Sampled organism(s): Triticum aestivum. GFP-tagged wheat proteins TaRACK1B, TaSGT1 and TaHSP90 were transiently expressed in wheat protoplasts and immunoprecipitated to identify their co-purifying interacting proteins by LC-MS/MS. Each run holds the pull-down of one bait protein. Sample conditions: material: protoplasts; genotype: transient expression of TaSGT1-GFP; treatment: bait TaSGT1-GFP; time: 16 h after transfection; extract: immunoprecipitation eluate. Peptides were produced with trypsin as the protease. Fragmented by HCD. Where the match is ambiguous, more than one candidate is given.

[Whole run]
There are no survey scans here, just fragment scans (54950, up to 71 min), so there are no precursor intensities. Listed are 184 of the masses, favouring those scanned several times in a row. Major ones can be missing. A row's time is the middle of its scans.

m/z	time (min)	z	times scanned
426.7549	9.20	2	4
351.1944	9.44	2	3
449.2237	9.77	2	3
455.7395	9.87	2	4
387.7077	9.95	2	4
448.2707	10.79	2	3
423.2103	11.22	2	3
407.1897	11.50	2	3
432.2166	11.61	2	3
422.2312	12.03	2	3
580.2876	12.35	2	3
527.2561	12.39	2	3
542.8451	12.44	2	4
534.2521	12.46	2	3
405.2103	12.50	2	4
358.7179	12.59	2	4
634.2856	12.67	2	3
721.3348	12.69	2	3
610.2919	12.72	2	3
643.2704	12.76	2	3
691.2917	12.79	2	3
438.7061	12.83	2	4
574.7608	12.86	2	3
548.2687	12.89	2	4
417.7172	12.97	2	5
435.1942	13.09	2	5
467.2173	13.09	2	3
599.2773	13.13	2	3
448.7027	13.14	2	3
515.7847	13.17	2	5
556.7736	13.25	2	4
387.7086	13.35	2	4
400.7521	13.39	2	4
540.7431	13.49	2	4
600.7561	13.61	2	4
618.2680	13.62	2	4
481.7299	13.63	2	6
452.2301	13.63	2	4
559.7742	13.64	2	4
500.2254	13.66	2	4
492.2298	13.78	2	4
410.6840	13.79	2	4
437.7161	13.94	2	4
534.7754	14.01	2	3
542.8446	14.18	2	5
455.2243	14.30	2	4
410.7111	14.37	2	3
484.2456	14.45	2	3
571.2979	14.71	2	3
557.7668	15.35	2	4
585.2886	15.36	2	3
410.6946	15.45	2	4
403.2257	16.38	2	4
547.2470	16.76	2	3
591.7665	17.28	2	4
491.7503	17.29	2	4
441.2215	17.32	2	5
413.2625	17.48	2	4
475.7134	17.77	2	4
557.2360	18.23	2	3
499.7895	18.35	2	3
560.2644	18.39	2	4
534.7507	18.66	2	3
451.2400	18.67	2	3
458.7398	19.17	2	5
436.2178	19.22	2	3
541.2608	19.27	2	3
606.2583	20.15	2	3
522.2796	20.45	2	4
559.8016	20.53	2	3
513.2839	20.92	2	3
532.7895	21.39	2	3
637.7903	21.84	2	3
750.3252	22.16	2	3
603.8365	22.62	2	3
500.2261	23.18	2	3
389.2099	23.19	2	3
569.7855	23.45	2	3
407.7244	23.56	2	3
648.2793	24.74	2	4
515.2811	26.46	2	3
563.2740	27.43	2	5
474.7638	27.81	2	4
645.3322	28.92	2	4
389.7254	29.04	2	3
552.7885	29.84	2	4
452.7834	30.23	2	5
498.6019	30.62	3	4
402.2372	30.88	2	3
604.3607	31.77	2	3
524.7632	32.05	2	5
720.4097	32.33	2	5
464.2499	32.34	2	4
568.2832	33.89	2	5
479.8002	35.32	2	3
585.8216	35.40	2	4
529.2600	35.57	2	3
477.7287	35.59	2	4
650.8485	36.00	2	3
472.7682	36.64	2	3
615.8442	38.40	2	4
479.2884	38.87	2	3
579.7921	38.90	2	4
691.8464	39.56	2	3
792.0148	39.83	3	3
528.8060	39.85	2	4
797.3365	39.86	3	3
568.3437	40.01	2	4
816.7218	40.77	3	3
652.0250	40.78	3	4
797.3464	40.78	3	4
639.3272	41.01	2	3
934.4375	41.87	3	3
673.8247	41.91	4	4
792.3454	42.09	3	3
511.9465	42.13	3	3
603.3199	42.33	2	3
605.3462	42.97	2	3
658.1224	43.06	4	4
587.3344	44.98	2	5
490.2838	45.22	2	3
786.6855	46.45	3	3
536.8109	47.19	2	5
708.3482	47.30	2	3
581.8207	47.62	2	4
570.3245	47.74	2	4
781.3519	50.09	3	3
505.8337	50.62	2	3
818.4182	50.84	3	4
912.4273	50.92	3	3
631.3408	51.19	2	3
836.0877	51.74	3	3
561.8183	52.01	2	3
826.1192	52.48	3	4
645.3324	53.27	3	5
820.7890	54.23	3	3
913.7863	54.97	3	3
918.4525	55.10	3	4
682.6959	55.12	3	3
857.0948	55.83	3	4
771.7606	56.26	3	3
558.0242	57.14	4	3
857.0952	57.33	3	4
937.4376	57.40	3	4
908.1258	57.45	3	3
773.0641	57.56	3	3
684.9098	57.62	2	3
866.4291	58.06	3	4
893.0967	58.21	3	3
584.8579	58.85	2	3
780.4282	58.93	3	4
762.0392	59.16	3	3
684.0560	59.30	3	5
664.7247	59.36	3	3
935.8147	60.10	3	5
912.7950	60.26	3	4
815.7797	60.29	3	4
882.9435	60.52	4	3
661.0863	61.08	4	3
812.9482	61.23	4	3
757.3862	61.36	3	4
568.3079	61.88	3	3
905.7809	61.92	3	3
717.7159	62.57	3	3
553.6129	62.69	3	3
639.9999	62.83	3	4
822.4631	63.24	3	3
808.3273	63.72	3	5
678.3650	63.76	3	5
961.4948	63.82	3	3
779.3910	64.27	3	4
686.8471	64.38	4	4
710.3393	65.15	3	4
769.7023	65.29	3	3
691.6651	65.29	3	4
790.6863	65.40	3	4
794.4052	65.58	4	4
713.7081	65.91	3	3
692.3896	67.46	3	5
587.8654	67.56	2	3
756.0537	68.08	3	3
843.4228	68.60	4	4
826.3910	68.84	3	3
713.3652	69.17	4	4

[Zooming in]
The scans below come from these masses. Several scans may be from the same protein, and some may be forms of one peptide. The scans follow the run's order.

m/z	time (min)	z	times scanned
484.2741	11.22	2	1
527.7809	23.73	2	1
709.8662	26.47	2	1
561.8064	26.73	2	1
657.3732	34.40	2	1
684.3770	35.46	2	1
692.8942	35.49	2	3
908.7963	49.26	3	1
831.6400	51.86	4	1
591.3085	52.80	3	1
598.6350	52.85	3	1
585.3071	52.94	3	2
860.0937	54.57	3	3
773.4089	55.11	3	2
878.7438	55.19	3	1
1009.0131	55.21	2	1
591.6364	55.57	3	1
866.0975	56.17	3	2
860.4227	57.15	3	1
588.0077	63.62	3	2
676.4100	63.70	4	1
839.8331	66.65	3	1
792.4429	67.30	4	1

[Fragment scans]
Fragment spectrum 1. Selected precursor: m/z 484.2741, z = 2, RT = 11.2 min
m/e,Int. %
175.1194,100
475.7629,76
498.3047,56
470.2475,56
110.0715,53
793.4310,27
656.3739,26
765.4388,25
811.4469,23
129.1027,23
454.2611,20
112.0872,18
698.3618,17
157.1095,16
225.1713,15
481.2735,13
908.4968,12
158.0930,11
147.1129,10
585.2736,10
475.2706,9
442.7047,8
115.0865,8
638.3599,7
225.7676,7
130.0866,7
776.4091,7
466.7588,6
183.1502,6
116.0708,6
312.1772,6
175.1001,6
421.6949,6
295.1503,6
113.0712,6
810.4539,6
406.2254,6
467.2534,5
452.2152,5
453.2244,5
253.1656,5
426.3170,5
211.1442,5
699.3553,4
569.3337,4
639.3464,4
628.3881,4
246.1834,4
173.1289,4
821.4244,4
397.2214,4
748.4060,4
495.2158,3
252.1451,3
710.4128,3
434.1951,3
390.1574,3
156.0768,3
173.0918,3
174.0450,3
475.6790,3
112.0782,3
Ion assignments:
y1: 175.1194
y2: 312.1772
y4: 470.2475
y5: 585.2736
y6: 698.3618
y7: 811.4469
y7^2+: 406.2254
b4: 498.3047
b5: 569.3337
b6: 656.3739
b7: 793.4310
b7^2+: 397.2214
y1-H2O: 157.1095
y1-NH3: 158.0930
y2-NH3: 295.1503
y4-NH3: 453.2244
b2-NH3: 253.1656
b4-NH3: 481.2735
b6-H2O: 638.3599
b6-NH3: 639.3464
b7-NH3: 776.4091
a7: 765.4388
precursor-H2O^2+: 475.2706
precursor-NH3^2+: 475.7629
imm(H): 110.0715
imm(R-NH3): 112.0872
Proposed peptide: RLLDASHR
ID confidence: 99%

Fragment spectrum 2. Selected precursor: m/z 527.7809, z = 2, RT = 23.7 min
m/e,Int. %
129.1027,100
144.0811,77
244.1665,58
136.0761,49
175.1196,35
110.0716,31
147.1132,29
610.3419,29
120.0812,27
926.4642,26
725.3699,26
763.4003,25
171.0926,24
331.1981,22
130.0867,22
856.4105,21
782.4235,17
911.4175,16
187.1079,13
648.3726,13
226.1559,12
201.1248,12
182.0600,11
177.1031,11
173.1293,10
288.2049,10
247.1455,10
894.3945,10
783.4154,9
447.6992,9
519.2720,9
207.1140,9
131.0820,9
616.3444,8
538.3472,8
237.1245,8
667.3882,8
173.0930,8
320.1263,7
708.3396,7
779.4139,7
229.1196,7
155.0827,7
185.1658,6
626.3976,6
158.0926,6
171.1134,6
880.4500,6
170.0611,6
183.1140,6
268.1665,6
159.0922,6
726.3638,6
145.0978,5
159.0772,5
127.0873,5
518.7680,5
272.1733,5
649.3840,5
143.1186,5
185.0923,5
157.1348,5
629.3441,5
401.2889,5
Ion assignments:
y1: 147.1132
y2: 244.1665
y3: 331.1981
y6: 648.3726
y7: 763.4003
y8: 926.4642
y1-H2O: 129.1027
y1-NH3: 130.0867
y2-H2O: 226.1559
precursor-NH3^2+: 519.2720
int DGF: 320.1263
imm(F): 120.0812
imm(Y): 136.0761
Proposed peptide: KYDGFLSPK
ID confidence: 99%

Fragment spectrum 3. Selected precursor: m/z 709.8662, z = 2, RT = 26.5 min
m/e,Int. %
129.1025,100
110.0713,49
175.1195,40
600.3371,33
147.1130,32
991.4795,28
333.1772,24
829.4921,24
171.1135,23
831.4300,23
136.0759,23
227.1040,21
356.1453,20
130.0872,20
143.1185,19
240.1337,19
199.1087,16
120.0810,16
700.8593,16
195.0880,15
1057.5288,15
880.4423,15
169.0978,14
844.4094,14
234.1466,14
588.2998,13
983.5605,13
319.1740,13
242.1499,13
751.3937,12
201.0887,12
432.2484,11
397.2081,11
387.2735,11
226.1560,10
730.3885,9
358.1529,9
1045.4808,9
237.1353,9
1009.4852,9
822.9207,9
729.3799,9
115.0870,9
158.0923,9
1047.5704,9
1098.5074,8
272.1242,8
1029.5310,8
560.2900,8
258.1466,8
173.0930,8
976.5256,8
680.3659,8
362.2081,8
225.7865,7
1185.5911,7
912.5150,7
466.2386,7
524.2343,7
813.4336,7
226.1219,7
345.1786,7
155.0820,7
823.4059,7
Ion assignments:
y1: 147.1130
y2: 234.1466
y3: 362.2081
y5: 588.2998
y6^2+: 345.1786
b6: 730.3885
b7: 831.4300
b9: 1057.5288
b10: 1185.5911
y1-H2O: 129.1025
y1-NH3: 130.0872
b7-H2O: 813.4336
a9: 1029.5310
precursor-H2O^2+: 700.8593
imm(F): 120.0810
Proposed peptide: ERLPSFTPEQSK
ID confidence: 85%

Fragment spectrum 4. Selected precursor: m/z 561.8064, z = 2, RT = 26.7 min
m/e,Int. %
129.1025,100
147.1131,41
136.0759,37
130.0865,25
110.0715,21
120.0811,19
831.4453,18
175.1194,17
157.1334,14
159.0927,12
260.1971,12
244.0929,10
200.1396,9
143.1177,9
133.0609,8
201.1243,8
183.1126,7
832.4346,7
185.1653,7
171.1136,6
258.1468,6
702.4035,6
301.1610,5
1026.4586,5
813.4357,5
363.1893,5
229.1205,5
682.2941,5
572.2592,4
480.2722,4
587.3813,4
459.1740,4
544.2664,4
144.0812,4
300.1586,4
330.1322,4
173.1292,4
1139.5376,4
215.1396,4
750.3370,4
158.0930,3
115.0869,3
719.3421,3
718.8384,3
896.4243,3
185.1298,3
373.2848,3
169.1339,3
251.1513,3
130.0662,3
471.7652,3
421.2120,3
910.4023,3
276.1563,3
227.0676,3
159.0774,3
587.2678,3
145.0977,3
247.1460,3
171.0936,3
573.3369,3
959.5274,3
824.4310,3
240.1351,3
Ion assignments:
y1: 147.1131
y2: 260.1971
y3: 373.2848
y5: 587.3813
y6: 702.4035
y7: 831.4453
y8: 959.5274
y8^2+: 480.2722
b3: 421.2120
b6: 750.3370
y1-H2O: 129.1025
y1-NH3: 130.0865
y7-H2O: 813.4357
y8-NH3^2+: 471.7652
int DVD: 330.1322
int EDVD: 459.1740
imm(Y): 136.0759
Proposed peptide: YKEDVDLLK
ID confidence: 99%

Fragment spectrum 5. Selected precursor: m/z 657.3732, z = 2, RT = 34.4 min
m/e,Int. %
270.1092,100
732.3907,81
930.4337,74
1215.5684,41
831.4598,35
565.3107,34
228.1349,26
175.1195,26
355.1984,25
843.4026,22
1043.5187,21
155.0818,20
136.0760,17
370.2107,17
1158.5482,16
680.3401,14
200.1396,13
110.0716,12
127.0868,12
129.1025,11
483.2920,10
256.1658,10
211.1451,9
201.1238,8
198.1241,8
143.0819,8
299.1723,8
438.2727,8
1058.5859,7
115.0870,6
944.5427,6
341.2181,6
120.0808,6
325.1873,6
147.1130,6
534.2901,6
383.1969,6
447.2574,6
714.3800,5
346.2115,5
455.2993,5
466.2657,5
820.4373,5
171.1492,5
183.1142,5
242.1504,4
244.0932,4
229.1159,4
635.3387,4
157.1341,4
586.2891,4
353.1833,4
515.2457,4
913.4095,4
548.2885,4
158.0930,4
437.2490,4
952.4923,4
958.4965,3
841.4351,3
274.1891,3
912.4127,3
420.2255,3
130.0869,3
Ion assignments:
y1: 147.1130
y4: 346.2115
y5: 447.2574
y6: 534.2901
y7: 635.3387
y8: 732.3907
y9: 831.4598
y10: 944.5427
y11: 1058.5859
b2: 143.0819
b3: 256.1658
b4: 370.2107
b5: 483.2920
y1-H2O: 129.1025
y1-NH3: 130.0869
y2-H2O: 200.1396
y2-NH3: 201.1238
y8-H2O: 714.3800
b4-NH3: 353.1833
b5-NH3: 466.2657
a2: 115.0870
a5: 455.2993
int ALN: 299.1723
int LNI: 341.2181
int PTSTGA: 515.2457
Proposed peptide: AALNIVPTSTGAAK
ID confidence: 99%

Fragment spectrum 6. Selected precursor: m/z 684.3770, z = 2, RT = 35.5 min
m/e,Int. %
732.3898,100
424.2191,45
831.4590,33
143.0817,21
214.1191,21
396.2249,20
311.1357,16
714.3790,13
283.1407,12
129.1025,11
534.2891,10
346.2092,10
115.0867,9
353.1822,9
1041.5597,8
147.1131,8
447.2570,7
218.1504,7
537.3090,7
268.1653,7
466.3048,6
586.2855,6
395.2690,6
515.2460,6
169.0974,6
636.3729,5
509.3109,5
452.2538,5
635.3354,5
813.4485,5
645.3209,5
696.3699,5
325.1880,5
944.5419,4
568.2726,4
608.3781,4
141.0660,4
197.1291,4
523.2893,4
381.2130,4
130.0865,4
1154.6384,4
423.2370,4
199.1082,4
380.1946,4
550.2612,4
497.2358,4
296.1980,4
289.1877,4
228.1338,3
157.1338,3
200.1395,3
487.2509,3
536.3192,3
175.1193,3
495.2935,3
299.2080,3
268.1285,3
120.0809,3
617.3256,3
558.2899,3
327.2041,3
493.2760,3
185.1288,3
Compared with scan 5, this peptide measures about 54.01 Da heavier. The peaks in common include that scan's y1, y4, y5, y6, y7, y8, y9 and y10. Moved by the same mass: that scan's b4 to 424.2191 (b5 here), b5 to 537.3090 (b6 here).
Ion assignments:
y1: 147.1131
y2: 218.1504
y3: 289.1877
y4: 346.2092
y5: 447.2570
y6: 534.2891
y7: 635.3354
y8: 732.3898
y9: 831.4590
y10: 944.5419
y11: 1041.5597
y12: 1154.6384
b2: 143.0817
b3: 214.1191
b4: 327.2041
b5: 424.2191
b6: 537.3090
b7: 636.3729
y1-H2O: 129.1025
y1-NH3: 130.0865
y2-H2O: 200.1395
y7-H2O: 617.3256
y8-H2O: 714.3790
y9-H2O: 813.4485
a2: 115.0867
a4: 299.2080
a5: 396.2249
a6: 509.3109
a7: 608.3781
int AL-CO: 157.1338
int AL: 185.1288
int VP: 197.1291
int PT: 199.1082
int AALN[Ammonia-loss]: 353.1822
int PTSTGA: 515.2460
Proposed peptide: AAALN[Ammonia-loss]IVPTSTGAAK
ID confidence: 90%

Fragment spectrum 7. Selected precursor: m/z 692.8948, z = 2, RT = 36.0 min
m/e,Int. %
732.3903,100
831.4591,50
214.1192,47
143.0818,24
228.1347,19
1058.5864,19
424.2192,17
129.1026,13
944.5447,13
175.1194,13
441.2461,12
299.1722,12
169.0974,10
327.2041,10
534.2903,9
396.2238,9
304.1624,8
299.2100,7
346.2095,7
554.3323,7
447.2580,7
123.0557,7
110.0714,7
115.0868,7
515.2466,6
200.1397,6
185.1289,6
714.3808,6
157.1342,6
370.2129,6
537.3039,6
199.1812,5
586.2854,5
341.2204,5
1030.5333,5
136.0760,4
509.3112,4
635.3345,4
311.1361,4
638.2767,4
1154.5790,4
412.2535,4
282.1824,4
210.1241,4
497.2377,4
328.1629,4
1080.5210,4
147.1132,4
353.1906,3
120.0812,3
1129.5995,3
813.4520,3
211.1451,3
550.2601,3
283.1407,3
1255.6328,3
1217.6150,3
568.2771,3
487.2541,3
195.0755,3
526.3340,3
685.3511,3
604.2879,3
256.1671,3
Relative to scan 6, this peptide measures about 17.04 Da heavier. The peaks in common include scan 6's y1, y4, y5, y6, y7, y8, y9 and y10. Moved by the same mass: that scan's b5 to 441.2461, b6 to 554.3323, y11 to 1058.5864.
Ion assignments:
y1: 147.1132
y4: 346.2095
y5: 447.2580
y6: 534.2903
y7: 635.3345
y8: 732.3903
y9: 831.4591
y10: 944.5447
y11: 1058.5864
b2: 143.0818
b3: 214.1192
b4: 327.2041
b5: 441.2461
b6: 554.3323
y1-H2O: 129.1026
y2-H2O: 200.1397
y8-H2O: 714.3808
y9-H2O: 813.4520
b5-NH3: 424.2192
b6-NH3: 537.3039
a2: 115.0868
a4: 299.2100
a6: 526.3340
int AL-CO: 157.1342
int AL: 185.1289
int LN: 228.1347
int AAL: 256.1671
int ALN: 299.1722
int LNI: 341.2204
int ALNI: 412.2535
int PTSTGA: 515.2466
Proposed peptide: AAALNIVPTSTGAAK
ID confidence: 99%

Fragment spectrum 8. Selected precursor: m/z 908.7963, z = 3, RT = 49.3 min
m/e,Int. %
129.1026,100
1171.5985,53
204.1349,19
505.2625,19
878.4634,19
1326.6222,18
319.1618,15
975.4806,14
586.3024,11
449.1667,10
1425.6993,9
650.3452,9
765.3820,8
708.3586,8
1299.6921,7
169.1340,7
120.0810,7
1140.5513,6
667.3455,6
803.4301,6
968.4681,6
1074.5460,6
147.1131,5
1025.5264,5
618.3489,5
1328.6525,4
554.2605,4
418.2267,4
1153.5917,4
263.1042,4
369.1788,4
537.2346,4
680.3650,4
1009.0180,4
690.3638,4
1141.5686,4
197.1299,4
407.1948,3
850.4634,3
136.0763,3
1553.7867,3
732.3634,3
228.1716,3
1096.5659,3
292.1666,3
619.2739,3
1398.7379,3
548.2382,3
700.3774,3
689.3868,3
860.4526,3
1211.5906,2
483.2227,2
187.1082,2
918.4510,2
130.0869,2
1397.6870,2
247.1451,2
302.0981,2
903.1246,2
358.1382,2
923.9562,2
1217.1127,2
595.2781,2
Ion assignments:
y1: 147.1131
y2: 204.1349
y3: 319.1618
y4: 418.2267
y5: 505.2625
y6: 618.3489
y7: 689.3868
y8: 803.4301
y9: 918.4510
y10: 975.4806
y11: 1074.5460
y12: 1171.5985
y12^2+: 586.3024
y13: 1299.6921
y13^2+: 650.3452
y14: 1398.7379
y18^2+: 923.9562
y20^2+: 1009.0180
y24^2+: 1217.1127
b2: 292.1666
b3: 407.1948
b5: 595.2781
b6: 708.3586
b7: 765.3820
b8: 878.4634
b9: 1025.5264
b10: 1140.5513
b11: 1211.5906
b12: 1326.6222
b13: 1425.6993
b14: 1553.7867
y1-H2O: 129.1026
y1-NH3: 130.0869
y2-NH3: 187.1082
y12-H2O: 1153.5917
b8-H2O: 860.4526
a6: 680.3650
a8: 850.4634
precursor-NH3^3+: 903.1246
int PV-CO: 169.1340
int PV: 197.1299
int VK: 228.1716
int FD: 263.1042
int DAD: 302.0981
int GDNA: 358.1382
int PVGD: 369.1788
int FDAD: 449.1667
int PVGDN: 483.2227
int PVGDNA: 554.2605
imm(F): 120.0810
imm(Y): 136.0763
Proposed peptide: KYDSTLGIFDADVKPVGDNAISVDGK
ID confidence: 99%

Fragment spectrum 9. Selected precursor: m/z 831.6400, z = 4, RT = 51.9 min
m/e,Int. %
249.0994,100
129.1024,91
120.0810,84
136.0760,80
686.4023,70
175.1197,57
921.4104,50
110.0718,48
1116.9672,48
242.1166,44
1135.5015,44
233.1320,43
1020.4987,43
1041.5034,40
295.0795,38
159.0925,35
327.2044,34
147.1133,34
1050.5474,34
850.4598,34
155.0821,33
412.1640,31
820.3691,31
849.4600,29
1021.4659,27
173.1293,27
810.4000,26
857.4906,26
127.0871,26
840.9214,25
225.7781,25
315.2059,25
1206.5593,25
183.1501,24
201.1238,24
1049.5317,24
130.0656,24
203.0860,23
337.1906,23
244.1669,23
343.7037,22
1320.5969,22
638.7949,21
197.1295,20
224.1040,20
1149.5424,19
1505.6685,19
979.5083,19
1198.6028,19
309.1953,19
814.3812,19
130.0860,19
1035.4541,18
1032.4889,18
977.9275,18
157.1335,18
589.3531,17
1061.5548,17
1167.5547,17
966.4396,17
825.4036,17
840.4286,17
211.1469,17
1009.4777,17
Ion assignments:
y1: 175.1197
y6: 820.3691
y7: 921.4104
y9: 1135.5015
y10: 1206.5593
y11: 1320.5969
y13: 1505.6685
b2: 155.0821
b3: 242.1166
y19-NH3^2+: 1035.4541
b3-H2O: 224.1040
b4-H2O: 337.1906
a2: 127.0871
imm(H): 110.0718
imm(F): 120.0810
imm(Y): 136.0760
imm(W): 159.0925
Proposed peptide: GPSIWDPFVHTPGNIAENANADVTTDEYHR
ID confidence: 90%

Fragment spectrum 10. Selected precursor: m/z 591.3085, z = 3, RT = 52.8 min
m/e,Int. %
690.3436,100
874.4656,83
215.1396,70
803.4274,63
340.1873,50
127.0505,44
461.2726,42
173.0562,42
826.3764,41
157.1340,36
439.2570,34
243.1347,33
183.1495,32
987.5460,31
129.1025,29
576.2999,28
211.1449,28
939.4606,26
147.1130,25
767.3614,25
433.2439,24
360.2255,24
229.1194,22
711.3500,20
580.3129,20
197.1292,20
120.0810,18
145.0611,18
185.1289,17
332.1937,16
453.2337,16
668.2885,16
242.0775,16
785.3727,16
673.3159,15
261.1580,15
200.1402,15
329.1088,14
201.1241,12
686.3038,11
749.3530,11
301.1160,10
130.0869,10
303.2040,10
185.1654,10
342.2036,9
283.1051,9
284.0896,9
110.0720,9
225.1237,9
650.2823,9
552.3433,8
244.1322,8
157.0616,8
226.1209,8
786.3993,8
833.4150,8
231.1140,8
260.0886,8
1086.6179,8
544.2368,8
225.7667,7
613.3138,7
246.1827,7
Ion assignments:
y1: 147.1130
y2: 246.1827
y3: 303.2040
y4: 360.2255
y5: 461.2726
y6: 576.2999
y7: 690.3436
y8: 803.4274
y9: 874.4656
y10: 987.5460
y11: 1086.6179
b2: 173.0562
b3: 260.0886
b7: 686.3038
b8: 785.3727
y1-H2O: 129.1025
y1-NH3: 130.0869
y7-NH3: 673.3159
y8-NH3: 786.3993
b3-H2O: 242.0775
b4-H2O: 329.1088
b7-H2O: 668.2885
b8-H2O: 767.3614
a2: 145.0611
int IA-CO: 157.1340
int PL-CO: 183.1495
int IA: 185.1289
int EV-CO: 201.1241
int PL: 211.1449
int LE-CO: 215.1396
int LE-H2O: 225.1237
int EV: 229.1194
int LE: 243.1347
int PLE: 340.1873
int LEV: 342.2036
int PLEV: 439.2570
int PLEVI: 552.3433
Proposed peptide: GDSSPLEVIAINDTGGVK
ID confidence: 99%

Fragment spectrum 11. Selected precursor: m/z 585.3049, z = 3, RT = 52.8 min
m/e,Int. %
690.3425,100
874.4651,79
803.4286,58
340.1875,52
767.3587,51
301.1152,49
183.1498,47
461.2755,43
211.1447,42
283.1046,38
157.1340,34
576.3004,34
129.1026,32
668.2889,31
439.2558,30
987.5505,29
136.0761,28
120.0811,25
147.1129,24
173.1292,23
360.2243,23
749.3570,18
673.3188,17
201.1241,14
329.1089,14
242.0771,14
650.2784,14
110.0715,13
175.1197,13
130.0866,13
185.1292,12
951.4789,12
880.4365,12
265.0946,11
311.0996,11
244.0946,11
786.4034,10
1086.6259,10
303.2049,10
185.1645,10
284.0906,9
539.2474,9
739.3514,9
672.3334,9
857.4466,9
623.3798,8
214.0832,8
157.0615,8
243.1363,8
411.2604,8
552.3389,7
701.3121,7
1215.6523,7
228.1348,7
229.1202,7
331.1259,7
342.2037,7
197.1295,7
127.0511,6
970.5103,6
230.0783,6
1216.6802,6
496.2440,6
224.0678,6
Ion assignments:
y1: 147.1129
y3: 303.2049
y4: 360.2243
y5: 461.2755
y6: 576.3004
y7: 690.3425
y8: 803.4286
y9: 874.4651
y10: 987.5505
y11: 1086.6259
y12: 1215.6523
b3: 242.0771
b4: 329.1089
b6: 539.2474
b7: 668.2889
b8: 767.3587
b9: 880.4365
b10: 951.4789
y1-H2O: 129.1026
y1-NH3: 130.0866
y7-H2O: 672.3334
y7-NH3: 673.3188
y8-NH3: 786.4034
y9-NH3: 857.4466
b3-H2O: 224.0678
b4-H2O: 311.0996
b7-H2O: 650.2784
a2: 127.0511
a3: 214.0832
a4: 301.1152
int IA-CO: 157.1340
int PL-CO: 183.1498
int IA: 185.1292
int EV-CO: 201.1241
int PL: 211.1447
int IN: 228.1348
int EV: 229.1202
int ND: 230.0783
int LE: 243.1363
int NDT: 331.1259
int PLE: 340.1875
int LEV: 342.2037
int PLEV: 439.2558
int PLEVI: 552.3389
int PLEVIA: 623.3798
Proposed peptide: GD[Dehydrated]SSPLEVIAINDTGGVK
ID confidence: 45%
Next best: GDS[Dehydrated]SPLEVIAINDTGGVK (confidence 35%); GDSS[Dehydrated]PLEVIAINDTGGVK (confidence 5%)

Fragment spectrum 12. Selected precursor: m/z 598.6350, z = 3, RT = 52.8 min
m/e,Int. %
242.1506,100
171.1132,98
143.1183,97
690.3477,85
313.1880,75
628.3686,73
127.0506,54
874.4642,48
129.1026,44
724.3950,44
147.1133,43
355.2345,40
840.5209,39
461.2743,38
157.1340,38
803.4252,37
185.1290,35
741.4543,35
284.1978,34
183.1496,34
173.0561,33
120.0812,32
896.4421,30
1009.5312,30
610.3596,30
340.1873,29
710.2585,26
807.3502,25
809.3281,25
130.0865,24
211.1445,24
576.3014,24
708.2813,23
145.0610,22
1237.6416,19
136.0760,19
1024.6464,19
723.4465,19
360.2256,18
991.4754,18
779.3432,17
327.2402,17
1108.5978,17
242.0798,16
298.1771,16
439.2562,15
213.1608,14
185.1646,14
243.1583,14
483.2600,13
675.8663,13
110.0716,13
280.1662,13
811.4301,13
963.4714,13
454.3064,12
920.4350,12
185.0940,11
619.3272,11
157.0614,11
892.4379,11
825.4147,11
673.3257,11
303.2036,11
Against scan 10, this peptide measures about 21.98 Da heavier. Shared peaks include that scan's y1, y3, y4, y5, y6, y7, y8 and y9. Shifted by that mass: that scan's b7 to 708.2813, b8 to 807.3502.
Ion assignments:
y1: 147.1133
y3: 303.2036
y4: 360.2256
y5: 461.2743
y6: 576.3014
y7: 690.3477
y8: 803.4252
y9: 874.4642
y12: 1237.6416
y12^2+: 619.3272
y13^2+: 675.8663
y14^2+: 724.3950
y16^2+: 811.4301
b2: 173.0561
b7: 708.2813
b8: 807.3502
b9: 920.4350
b10: 991.4754
y1-H2O: 129.1026
y1-NH3: 130.0865
b3-H2O: 242.0798
a2: 145.0610
a9: 892.4379
int SPL-H2O: 280.1662
int VIA: 284.1978
int SPL: 298.1771
Proposed peptide: GDSSPLEVIAINDTGGVK with a sodium ion in place of a proton (+21.982 Da); the site is not settled
ID confidence: 90%

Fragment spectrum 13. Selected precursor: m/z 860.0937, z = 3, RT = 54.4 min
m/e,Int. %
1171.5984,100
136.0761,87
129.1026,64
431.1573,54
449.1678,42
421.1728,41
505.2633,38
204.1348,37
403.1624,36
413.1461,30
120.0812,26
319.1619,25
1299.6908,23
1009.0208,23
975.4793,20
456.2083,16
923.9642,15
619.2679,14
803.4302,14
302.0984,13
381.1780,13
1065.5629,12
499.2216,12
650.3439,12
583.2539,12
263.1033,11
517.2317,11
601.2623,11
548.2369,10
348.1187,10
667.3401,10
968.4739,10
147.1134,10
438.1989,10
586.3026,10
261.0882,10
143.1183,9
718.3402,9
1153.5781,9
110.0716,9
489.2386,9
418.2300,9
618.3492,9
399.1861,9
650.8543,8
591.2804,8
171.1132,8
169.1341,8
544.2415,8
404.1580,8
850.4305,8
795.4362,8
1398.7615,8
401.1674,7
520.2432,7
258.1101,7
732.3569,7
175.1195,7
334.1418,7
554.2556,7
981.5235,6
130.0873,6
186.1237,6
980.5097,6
Against scan 8, this peptide measures about 146.11 Da lighter. The peaks in common include scan 8's y10, y12, y12^2+, y13, y13^2+, y14, y18^2+ and y20^2+. Shifted by that mass: scan 8's b3 to 261.0882 (b2 here), b5 to 449.1678 (b4 here), b7 to 619.2679 (b6 here), b8 to 732.3569 (b7 here).
Ion assignments:
y1: 147.1134
y2: 204.1348
y3: 319.1619
y4: 418.2300
y5: 505.2633
y6: 618.3492
y8: 803.4302
y10: 975.4793
y12: 1171.5984
y12^2+: 586.3026
y13: 1299.6908
y13^2+: 650.3439
y14: 1398.7615
y17^2+: 850.4305
y18^2+: 923.9642
y19^2+: 980.5097
y20^2+: 1009.0208
y21^2+: 1065.5629
b2: 261.0882
b3: 348.1187
b4: 449.1678
b6: 619.2679
b7: 732.3569
y1-H2O: 129.1026
y1-NH3: 130.0873
y2-H2O: 186.1237
y12-H2O: 1153.5781
b4-H2O: 431.1573
b5-H2O: 544.2415
b6-H2O: 601.2623
a4: 421.1728
a6: 591.2804
int LG-CO: 143.1183
int LG: 171.1132
int FD: 263.1033
int DAD: 302.0984
int FDA: 334.1418
int D[Dehydrated]STL: 399.1861
int DADV: 401.1674
int PVGDNA: 554.2556
imm(F): 120.0812
imm(Y): 136.0761
Proposed peptide: YD[Dehydrated]STLGIFDADVKPVGDNAISVDGK
ID confidence: 75%
Next best: YDST[Dehydrated]LGIFDADVKPVGDNAISVDGK (confidence 5%); YDS[Dehydrated]TLGIFDADVKPVGDNAISVDGK (confidence 5%)

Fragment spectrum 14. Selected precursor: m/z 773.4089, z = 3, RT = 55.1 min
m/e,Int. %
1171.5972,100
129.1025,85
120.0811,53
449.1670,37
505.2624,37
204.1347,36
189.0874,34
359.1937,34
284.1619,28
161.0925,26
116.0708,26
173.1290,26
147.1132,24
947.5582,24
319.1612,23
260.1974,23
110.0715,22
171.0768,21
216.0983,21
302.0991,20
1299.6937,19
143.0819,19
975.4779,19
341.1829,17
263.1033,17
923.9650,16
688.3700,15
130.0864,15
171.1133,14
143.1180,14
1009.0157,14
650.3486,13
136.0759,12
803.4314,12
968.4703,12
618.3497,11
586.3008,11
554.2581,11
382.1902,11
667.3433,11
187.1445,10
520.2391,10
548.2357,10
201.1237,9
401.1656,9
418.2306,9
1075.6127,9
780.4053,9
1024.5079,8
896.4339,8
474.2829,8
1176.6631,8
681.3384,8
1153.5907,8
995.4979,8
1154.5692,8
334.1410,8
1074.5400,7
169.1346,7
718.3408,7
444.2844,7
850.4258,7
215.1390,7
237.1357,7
Compared with scan 8, the neutral mass is about 406.16 Da lighter. The peaks in common include scan 8's y10, y11, y12, y12^2+, y13, y13^2+, y18^2+ and y20^2+.
Ion assignments:
y1: 147.1132
y2: 204.1347
y3: 319.1612
y4: 418.2306
y5: 505.2624
y6: 618.3497
y8: 803.4314
y10: 975.4779
y11: 1074.5400
y12: 1171.5972
y12^2+: 586.3008
y13: 1299.6937
y13^2+: 650.3486
y17^2+: 850.4258
y18^2+: 923.9650
y20^2+: 1009.0157
b2: 189.0874
b4: 359.1937
y1-H2O: 129.1025
y1-NH3: 130.0864
y12-H2O: 1153.5907
y12-NH3: 1154.5692
b2-H2O: 171.0768
b3-H2O: 284.1619
b4-H2O: 341.1829
a2: 161.0925
int LG-CO: 143.1180
int LG: 171.1133
int IS-CO: 173.1290
int TL-CO: 187.1445
int IS: 201.1237
int TL: 215.1390
int FD: 263.1033
int DAD: 302.0991
int FDA: 334.1410
int DADV: 401.1656
int FDAD: 449.1670
int PVGDNA: 554.2581
imm(F): 120.0811
Proposed peptide: STLGIFDADVKPVGDNAISVDGK
ID confidence: 90%

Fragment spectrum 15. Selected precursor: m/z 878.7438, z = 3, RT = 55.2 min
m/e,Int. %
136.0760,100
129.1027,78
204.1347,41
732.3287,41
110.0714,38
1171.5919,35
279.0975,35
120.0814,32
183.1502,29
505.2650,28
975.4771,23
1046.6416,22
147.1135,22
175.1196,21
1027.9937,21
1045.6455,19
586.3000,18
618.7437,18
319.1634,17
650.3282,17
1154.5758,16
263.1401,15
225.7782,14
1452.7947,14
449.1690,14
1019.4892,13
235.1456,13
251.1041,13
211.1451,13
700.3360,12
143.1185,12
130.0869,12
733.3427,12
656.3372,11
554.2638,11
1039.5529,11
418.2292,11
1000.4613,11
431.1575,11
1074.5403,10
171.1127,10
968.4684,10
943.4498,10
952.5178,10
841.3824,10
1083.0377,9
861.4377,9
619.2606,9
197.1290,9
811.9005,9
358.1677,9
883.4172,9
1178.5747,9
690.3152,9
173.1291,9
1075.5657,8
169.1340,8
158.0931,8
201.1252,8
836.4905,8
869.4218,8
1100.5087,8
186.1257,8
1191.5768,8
Ion assignments:
y1: 147.1135
y2: 204.1347
y3: 319.1634
y4: 418.2292
y5: 505.2650
y10: 975.4771
y11: 1074.5403
y12: 1171.5919
y12^2+: 586.3000
y16^2+: 811.9005
y20^2+: 1027.9937
y23^2+: 1178.5747
b2: 279.0975
b13^2+: 732.3287
y1-H2O: 129.1027
y1-NH3: 130.0869
y2-H2O: 186.1257
y12-NH3: 1154.5758
y20-NH3^2+: 1019.4892
b4-H2O: 449.1690
b6-H2O: 619.2606
b21-NH3^2+: 1100.5087
a2: 251.1041
int LG-CO: 143.1185
int PV-CO: 169.1340
int LG: 171.1127
int IS-CO: 173.1291
int PV: 197.1290
int IS: 201.1252
imm(F): 120.0814
imm(Y): 136.0760
Proposed peptide: YDSTLGIFDADVKPVGDNAISVDGK, carrying a calcium ion in place of two protons (+37.947 Da) at an undetermined site
ID confidence: 40%

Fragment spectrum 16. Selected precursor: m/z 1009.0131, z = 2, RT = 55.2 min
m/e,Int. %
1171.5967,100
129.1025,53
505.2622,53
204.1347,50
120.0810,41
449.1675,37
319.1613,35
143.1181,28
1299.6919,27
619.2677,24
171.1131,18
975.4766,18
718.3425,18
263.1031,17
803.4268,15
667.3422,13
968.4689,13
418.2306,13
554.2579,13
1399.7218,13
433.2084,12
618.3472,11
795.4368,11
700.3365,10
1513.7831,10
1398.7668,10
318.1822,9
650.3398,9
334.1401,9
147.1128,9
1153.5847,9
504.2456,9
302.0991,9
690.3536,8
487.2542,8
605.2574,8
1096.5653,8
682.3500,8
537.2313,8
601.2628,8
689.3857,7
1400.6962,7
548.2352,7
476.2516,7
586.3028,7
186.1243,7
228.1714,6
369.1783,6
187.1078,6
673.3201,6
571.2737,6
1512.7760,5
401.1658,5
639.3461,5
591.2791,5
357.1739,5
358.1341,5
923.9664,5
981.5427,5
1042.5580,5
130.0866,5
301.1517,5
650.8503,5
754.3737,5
Relative to scan 14, the neutral mass is about 301.19 Da lighter. Shared peaks include scan 14's y5, y6, y8, y10, y12, y12^2+, y13 and y18^2+.
Ion assignments:
y1: 147.1128
y2: 204.1347
y3: 319.1613
y4: 418.2306
y5: 505.2622
y6: 618.3472
y7: 689.3857
y8: 803.4268
y10: 975.4766
y12: 1171.5967
y12^2+: 586.3028
y13: 1299.6919
y14: 1398.7668
y15: 1513.7831
y18^2+: 923.9664
b2: 171.1131
b3: 318.1822
b4: 433.2084
b5: 504.2456
b6: 619.2677
b7: 718.3425
b10: 1042.5580
b15: 1512.7760
y1-H2O: 129.1025
y1-NH3: 130.0866
y2-H2O: 186.1243
y2-NH3: 187.1078
y3-H2O: 301.1517
y5-H2O: 487.2542
y12-H2O: 1153.5847
b6-H2O: 601.2628
a2: 143.1181
a5: 476.2516
a6: 591.2791
int VK: 228.1714
int FD: 263.1031
int DAD: 302.0991
int FDA: 334.1401
int GDNA: 358.1341
int PVGD: 369.1783
int DADV: 401.1658
int FDAD: 449.1675
int PVGDNA: 554.2579
imm(F): 120.0810
Proposed peptide: GIFDADVKPVGDNAISVDGK
ID confidence: 99%

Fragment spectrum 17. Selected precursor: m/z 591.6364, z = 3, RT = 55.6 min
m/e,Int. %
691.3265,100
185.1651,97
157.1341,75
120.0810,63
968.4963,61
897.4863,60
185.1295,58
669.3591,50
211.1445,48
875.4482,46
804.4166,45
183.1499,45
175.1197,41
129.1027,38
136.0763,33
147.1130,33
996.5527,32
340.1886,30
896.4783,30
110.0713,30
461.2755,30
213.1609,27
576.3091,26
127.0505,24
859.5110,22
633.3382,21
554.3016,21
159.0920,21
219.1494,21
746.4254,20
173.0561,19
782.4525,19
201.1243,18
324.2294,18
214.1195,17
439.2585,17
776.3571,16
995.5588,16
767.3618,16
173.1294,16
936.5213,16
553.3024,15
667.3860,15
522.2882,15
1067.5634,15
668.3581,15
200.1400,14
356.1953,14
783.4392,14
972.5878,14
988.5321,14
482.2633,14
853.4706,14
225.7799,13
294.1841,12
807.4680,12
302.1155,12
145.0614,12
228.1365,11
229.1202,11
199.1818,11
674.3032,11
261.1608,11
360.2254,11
Against scan 10, this peptide measures about 0.98 Da heavier. Recurring here: that scan's b2, y1, y4 and y5. Shifted by that mass: that scan's y7 to 691.3265, y8 to 804.4166, y9 to 875.4482, y10 to 988.5321.
Ion assignments:
y1: 147.1130
y4: 360.2254
y5: 461.2755
y7: 691.3265
y8: 804.4166
y9: 875.4482
y10: 988.5321
b2: 173.0561
y1-H2O: 129.1027
y7-NH3: 674.3032
b8-H2O: 767.3618
a2: 145.0614
int GGV: 214.1195
int PLE: 340.1886
int PLEV: 439.2585
Proposed peptide: GDSSPLEVIAIN[Deamidated]DTGGVK
ID confidence: 98%

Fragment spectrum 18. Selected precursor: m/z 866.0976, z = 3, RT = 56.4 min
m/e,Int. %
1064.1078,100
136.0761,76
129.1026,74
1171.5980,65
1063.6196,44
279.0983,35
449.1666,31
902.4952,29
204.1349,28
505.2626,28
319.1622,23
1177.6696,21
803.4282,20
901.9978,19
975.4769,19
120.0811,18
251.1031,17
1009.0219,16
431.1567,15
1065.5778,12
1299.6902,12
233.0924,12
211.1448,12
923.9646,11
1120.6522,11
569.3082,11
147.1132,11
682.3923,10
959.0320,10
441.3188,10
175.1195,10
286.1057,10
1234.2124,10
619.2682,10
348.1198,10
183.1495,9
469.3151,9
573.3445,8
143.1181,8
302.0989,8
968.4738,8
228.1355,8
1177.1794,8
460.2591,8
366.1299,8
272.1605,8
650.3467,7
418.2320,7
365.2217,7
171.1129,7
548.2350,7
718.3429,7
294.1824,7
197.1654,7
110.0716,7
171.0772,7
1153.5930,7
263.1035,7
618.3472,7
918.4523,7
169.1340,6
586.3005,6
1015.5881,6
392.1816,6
Compared with scan 8, the neutral mass is about 128.10 Da lighter. Shared peaks include that scan's y9, y10, y12, y12^2+, y13, y13^2+, y18^2+ and y20^2+. Moved by the same mass: that scan's b3 to 279.0983 (b2 here).
Ion assignments:
y1: 147.1132
y2: 204.1349
y3: 319.1622
y4: 418.2320
y5: 505.2626
y6: 618.3472
y8: 803.4282
y9: 918.4523
y10: 975.4769
y12: 1171.5980
y12^2+: 586.3005
y13: 1299.6902
y13^2+: 650.3467
y18^2+: 923.9646
y20^2+: 1009.0219
b2: 279.0983
b3: 366.1299
y1-H2O: 129.1026
y12-H2O: 1153.5930
b3-H2O: 348.1198
b4-H2O: 449.1666
b6-H2O: 619.2682
a2: 251.1031
int LG-CO: 143.1181
int LG: 171.1129
int FD: 263.1035
int TLG: 272.1605
int DAD: 302.0989
imm(F): 120.0811
imm(Y): 136.0761
Proposed peptide: YDSTLGIFDADVKPVGDNAISVDGK
ID confidence: 99%

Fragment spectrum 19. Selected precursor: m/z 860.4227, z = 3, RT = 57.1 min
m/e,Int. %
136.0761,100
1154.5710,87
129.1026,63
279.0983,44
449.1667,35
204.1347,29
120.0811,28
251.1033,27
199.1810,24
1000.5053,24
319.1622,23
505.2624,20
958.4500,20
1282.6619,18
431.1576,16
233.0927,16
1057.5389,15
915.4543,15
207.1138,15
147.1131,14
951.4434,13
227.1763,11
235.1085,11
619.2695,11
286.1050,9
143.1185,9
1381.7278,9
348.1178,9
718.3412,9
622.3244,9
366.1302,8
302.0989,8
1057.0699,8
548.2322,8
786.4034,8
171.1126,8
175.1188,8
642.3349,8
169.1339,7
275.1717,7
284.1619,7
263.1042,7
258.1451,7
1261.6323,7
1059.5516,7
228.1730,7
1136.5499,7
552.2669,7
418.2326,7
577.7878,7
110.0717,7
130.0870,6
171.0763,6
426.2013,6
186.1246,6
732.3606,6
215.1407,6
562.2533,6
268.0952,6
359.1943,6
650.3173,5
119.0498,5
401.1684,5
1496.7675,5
Compared with scan 18, this peptide measures about 17.02 Da lighter. The peaks in common include that scan's b2, b3, y1, y2, y3, y4 and y5. Shifted by that mass, divided by the ion's charge: scan 18's y8 to 786.4034, y10 to 958.4500, y12 to 1154.5710, y12^2+ to 577.7878, y13 to 1282.6619.
Ion assignments:
y1: 147.1131
y2: 204.1347
y3: 319.1622
y4: 418.2326
y5: 505.2624
y8: 786.4034
y10: 958.4500
y12: 1154.5710
y12^2+: 577.7878
y13: 1282.6619
y14: 1381.7278
y15: 1496.7675
y18^2+: 915.4543
y20^2+: 1000.5053
b2: 279.0983
b3: 366.1302
y1-H2O: 129.1026
y1-NH3: 130.0870
y2-H2O: 186.1246
b3-H2O: 348.1178
b4-H2O: 449.1667
b5-H2O: 562.2533
b6-H2O: 619.2695
b7-H2O: 732.3606
a2: 251.1033
int LG-CO: 143.1185
int LG: 171.1126
int TL: 215.1407
int VK: 228.1730
int FD-CO: 235.1085
int FD: 263.1042
int DAD: 302.0989
int STLG: 359.1943
int DADV: 401.1684
imm(F): 120.0811
imm(Y): 136.0761
Proposed peptide: YDSTLGIFDADVKPVGDN[Ammonia-loss]AISVDGK
ID confidence: 70%

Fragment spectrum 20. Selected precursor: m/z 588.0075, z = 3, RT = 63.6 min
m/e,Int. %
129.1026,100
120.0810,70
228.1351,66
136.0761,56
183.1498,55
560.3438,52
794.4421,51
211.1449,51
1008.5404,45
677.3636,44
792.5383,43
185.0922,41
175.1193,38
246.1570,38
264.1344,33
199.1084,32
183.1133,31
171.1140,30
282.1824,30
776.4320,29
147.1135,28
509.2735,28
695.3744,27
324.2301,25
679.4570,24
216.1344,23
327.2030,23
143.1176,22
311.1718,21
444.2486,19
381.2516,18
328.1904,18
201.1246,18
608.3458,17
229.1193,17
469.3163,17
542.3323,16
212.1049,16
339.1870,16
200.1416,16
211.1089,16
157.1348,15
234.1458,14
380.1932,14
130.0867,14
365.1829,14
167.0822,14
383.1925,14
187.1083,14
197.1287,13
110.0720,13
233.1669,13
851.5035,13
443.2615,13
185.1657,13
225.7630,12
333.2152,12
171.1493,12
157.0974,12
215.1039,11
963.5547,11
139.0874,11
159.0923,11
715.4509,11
Ion assignments: none made
Proposed peptide: none found

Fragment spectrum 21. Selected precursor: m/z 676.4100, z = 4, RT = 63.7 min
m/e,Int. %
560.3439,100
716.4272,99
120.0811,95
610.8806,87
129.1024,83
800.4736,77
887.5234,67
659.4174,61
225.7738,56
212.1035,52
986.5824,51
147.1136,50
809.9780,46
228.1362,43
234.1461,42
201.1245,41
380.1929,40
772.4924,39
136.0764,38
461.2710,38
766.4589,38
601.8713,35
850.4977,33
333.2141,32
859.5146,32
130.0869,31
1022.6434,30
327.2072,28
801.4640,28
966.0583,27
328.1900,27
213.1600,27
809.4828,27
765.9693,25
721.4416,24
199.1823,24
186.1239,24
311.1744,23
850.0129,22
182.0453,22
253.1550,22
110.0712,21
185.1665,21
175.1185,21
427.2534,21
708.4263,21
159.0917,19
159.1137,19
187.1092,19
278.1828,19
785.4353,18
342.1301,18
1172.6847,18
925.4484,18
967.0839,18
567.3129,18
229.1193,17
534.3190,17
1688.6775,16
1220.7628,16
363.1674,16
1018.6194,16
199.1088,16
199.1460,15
Ion assignments:
y1: 147.1136
y2: 234.1461
y3: 333.2141
y4: 461.2710
y5: 560.3439
y6: 659.4174
y7: 772.4924
y8: 887.5234
y9: 986.5824
y11: 1172.6847
b2: 186.1239
b10: 1022.6434
b12: 1220.7628
b12^2+: 610.8806
b14^2+: 716.4272
b15^2+: 765.9693
b16^2+: 809.4828
b19^2+: 966.0583
y1-H2O: 129.1024
y1-NH3: 130.0869
y10-H2O^2+: 534.3190
b12-H2O^2+: 601.8713
b16-H2O^2+: 800.4736
b17-H2O^2+: 850.0129
b17-NH3^2+: 850.4977
int VS-CO: 159.1137
int LV-CO: 185.1665
int VS: 187.1092
int PT: 199.1088
int VV: 199.1460
int DL-CO: 201.1245
int PN: 212.1035
int LV: 213.1600
int LN: 228.1362
int DL: 229.1193
int PNV: 311.1744
int VDL: 328.1900
int VVDL: 427.2534
b16^2+ iso1: 809.9780
Proposed peptide: GKLNGIALRVPTPNVSVVDLVVQVSK
ID confidence: 90%

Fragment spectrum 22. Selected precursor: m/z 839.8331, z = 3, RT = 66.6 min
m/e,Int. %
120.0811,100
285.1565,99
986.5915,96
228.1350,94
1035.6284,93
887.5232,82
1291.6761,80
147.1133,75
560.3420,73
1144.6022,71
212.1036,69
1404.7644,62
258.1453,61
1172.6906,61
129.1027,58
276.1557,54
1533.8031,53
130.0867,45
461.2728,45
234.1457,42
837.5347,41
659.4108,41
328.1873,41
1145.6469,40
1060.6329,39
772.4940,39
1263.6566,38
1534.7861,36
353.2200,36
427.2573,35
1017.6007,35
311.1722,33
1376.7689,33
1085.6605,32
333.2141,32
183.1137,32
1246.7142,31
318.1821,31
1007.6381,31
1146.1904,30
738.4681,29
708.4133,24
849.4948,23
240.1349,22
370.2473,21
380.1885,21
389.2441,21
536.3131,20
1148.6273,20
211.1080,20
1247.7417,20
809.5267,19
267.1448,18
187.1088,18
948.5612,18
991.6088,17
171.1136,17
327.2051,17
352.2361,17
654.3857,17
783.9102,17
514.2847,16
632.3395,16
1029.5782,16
Relative to scan 21, this peptide measures about 185.13 Da lighter. Recurring here: scan 21's y3, y4, y5, y6, y7, y8, y9 and y11. Moved by the same mass: that scan's b12 to 1035.6284 (b10 here).
Ion assignments:
y1: 147.1133
y2: 234.1457
y3: 333.2141
y4: 461.2728
y5: 560.3420
y6: 659.4108
y7: 772.4940
y8: 887.5232
y9: 986.5915
y10: 1085.6605
y11: 1172.6906
y20^2+: 1060.6329
b2: 228.1350
b3: 285.1565
b7: 738.4681
b8: 837.5347
b10: 1035.6284
y1-H2O: 129.1027
y1-NH3: 130.0867
b2-NH3: 211.1080
b3-H2O: 267.1448
b14-NH3^2+: 708.4133
a10: 1007.6381
int GI: 171.1136
int VS: 187.1088
int PN: 212.1036
int PNV: 311.1722
int VVQ: 327.2051
int VDL: 328.1873
int VVDL: 427.2573
Proposed peptide: LNGIALRVPTPNVSVVDLVVQVSK
ID confidence: 99%

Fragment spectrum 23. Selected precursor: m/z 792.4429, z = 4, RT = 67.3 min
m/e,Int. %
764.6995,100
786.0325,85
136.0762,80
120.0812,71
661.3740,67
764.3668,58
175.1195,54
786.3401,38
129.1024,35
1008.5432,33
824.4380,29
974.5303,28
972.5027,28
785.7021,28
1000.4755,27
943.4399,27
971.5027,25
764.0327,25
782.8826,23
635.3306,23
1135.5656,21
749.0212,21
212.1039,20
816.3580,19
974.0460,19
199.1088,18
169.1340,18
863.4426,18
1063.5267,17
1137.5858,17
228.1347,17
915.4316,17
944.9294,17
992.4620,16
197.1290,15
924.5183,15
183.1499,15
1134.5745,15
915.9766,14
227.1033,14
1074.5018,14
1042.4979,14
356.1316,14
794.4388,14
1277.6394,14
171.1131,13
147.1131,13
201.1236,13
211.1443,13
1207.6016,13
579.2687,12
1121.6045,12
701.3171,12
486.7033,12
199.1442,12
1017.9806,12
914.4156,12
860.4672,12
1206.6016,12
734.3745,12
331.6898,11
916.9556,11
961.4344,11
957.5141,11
Ion assignments:
y1: 175.1195
y5: 635.3306
y7: 863.4426
y8: 992.4620
y9: 1063.5267
y11: 1277.6394
y15^2+: 860.4672
y16^2+: 924.5183
y17^2+: 974.0460
b2: 197.1290
b8: 794.4388
b10: 1008.5432
b11: 1121.6045
y16-NH3^2+: 915.9766
a2: 169.1340
imm(F): 120.0812
Proposed peptide: VPTPNVSVVDLVVQVSKKTLAEEVNQAFR
ID confidence: 90%

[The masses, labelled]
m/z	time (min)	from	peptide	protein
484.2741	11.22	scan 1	RLLDASHR	Glyceraldehyde-3-phosphate dehydrogenase (A0A9R1EV54)
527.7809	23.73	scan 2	KYDGFLSPK	4-hydroxy-7-methoxy-3-oxo-3,4-dihydro-2H-1,4-benzoxazin-2-yl glucosidebeta-D-glucosidase (A0A9R1KB18)
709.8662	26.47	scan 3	ERLPSFTPEQSK	4-hydroxy-7-methoxy-3-oxo-3,4-dihydro-2H-1,4-benzoxazin-2-yl glucosidebeta-D-glucosidase (A0A9R1KB18)
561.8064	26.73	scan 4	YKEDVDLLK	4-hydroxy-7-methoxy-3-oxo-3,4-dihydro-2H-1,4-benzoxazin-2-yl glucosidebeta-D-glucosidase (A0A9R1KB18)
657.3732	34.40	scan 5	AALNIVPTSTGAAK	Glyceraldehyde-3-phosphate dehydrogenase (A0A9R1EV54)
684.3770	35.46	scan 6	AAALN[Ammonia-loss]IVPTSTGAAK	Glyceraldehyde-3-phosphate dehydrogenase (A0A9R1EV54)
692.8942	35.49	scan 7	AAALNIVPTSTGAAK	Glyceraldehyde-3-phosphate dehydrogenase (A0A9R1EV54)
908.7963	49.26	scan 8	KYDSTLGIFDADVKPVGDNAISVDGK	Glyceraldehyde-3-phosphate dehydrogenase (A0A9R1EV54)
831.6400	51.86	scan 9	GPSIWDPFVHTPGNIAENANADVTTDEYHR	4-hydroxy-7-methoxy-3-oxo-3,4-dihydro-2H-1,4-benzoxazin-2-yl glucosidebeta-D-glucosidase (A0A9R1KB18)
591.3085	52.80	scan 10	GDSSPLEVIAINDTGGVK	Glyceraldehyde-3-phosphate dehydrogenase (A0A9R1EV54)
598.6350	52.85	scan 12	GDSSPLEVIAINDTGGVK and a sodium ion in place of a proton (+21.982 Da), position not fixed by the fragments	Glyceraldehyde-3-phosphate dehydrogenase (A0A9R1EV54)
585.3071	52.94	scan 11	GD[Dehydrated]SSPLEVIAINDTGGVK (site uncertain)	Glyceraldehyde-3-phosphate dehydrogenase (A0A9R1EV54)
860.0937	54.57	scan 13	YD[Dehydrated]STLGIFDADVKPVGDNAISVDGK (site uncertain)	Glyceraldehyde-3-phosphate dehydrogenase (A0A9R1EV54)
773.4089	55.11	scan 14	STLGIFDADVKPVGDNAISVDGK	Glyceraldehyde-3-phosphate dehydrogenase (A0A9R1EV54)
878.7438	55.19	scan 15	YDSTLGIFDADVKPVGDNAISVDGK, carrying a calcium ion in place of two protons (+37.947 Da) at an undetermined site (only a guess)	Glyceraldehyde-3-phosphate dehydrogenase (A0A9R1EV54), if the peptide is right
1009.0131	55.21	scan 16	GIFDADVKPVGDNAISVDGK	Glyceraldehyde-3-phosphate dehydrogenase (A0A9R1EV54)
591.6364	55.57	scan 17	GDSSPLEVIAIN[Deamidated]DTGGVK	Glyceraldehyde-3-phosphate dehydrogenase (A0A9R1EV54)
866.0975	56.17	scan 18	YDSTLGIFDADVKPVGDNAISVDGK	Glyceraldehyde-3-phosphate dehydrogenase (A0A9R1EV54)
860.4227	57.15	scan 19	YDSTLGIFDADVKPVGDN[Ammonia-loss]AISVDGK (uncertain)	Glyceraldehyde-3-phosphate dehydrogenase (A0A9R1EV54), if the peptide is right
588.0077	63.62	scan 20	not assigned	-
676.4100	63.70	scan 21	GKLNGIALRVPTPNVSVVDLVVQVSK	Glyceraldehyde-3-phosphate dehydrogenase (A0A9R1EV54)
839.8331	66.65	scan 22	LNGIALRVPTPNVSVVDLVVQVSK	Glyceraldehyde-3-phosphate dehydrogenase (A0A9R1EV54)
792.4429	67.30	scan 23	VPTPNVSVVDLVVQVSKKTLAEEVNQAFR	Glyceraldehyde-3-phosphate dehydrogenase (A0A9R1EV54)

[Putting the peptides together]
- Scans 1, 5, 6, 7, 8, 10, 11, 12, 13, 14, 16, 17, 18, 21, 22 and 23: 11 peptides of Glyceraldehyde-3-phosphate dehydrogenase (CFC21_024021, A0A9R1EV54). These scans cover residues 88-105, 112-137, 252-259, 266-280 and 291-328 of its 401 residues. Scans 15 and 19 may belong here too.
- Scans 2, 3, 4 and 9: 4 peptides of 4-hydroxy-7-methoxy-3-oxo-3,4-dihydro-2H-1,4-benzoxazin-2-yl glucosidebeta-D-glucosidase (CFC21_056368, A0A9R1KB18). These scans cover residues 106-144, 206-214 and 356-367 of its 602 residues.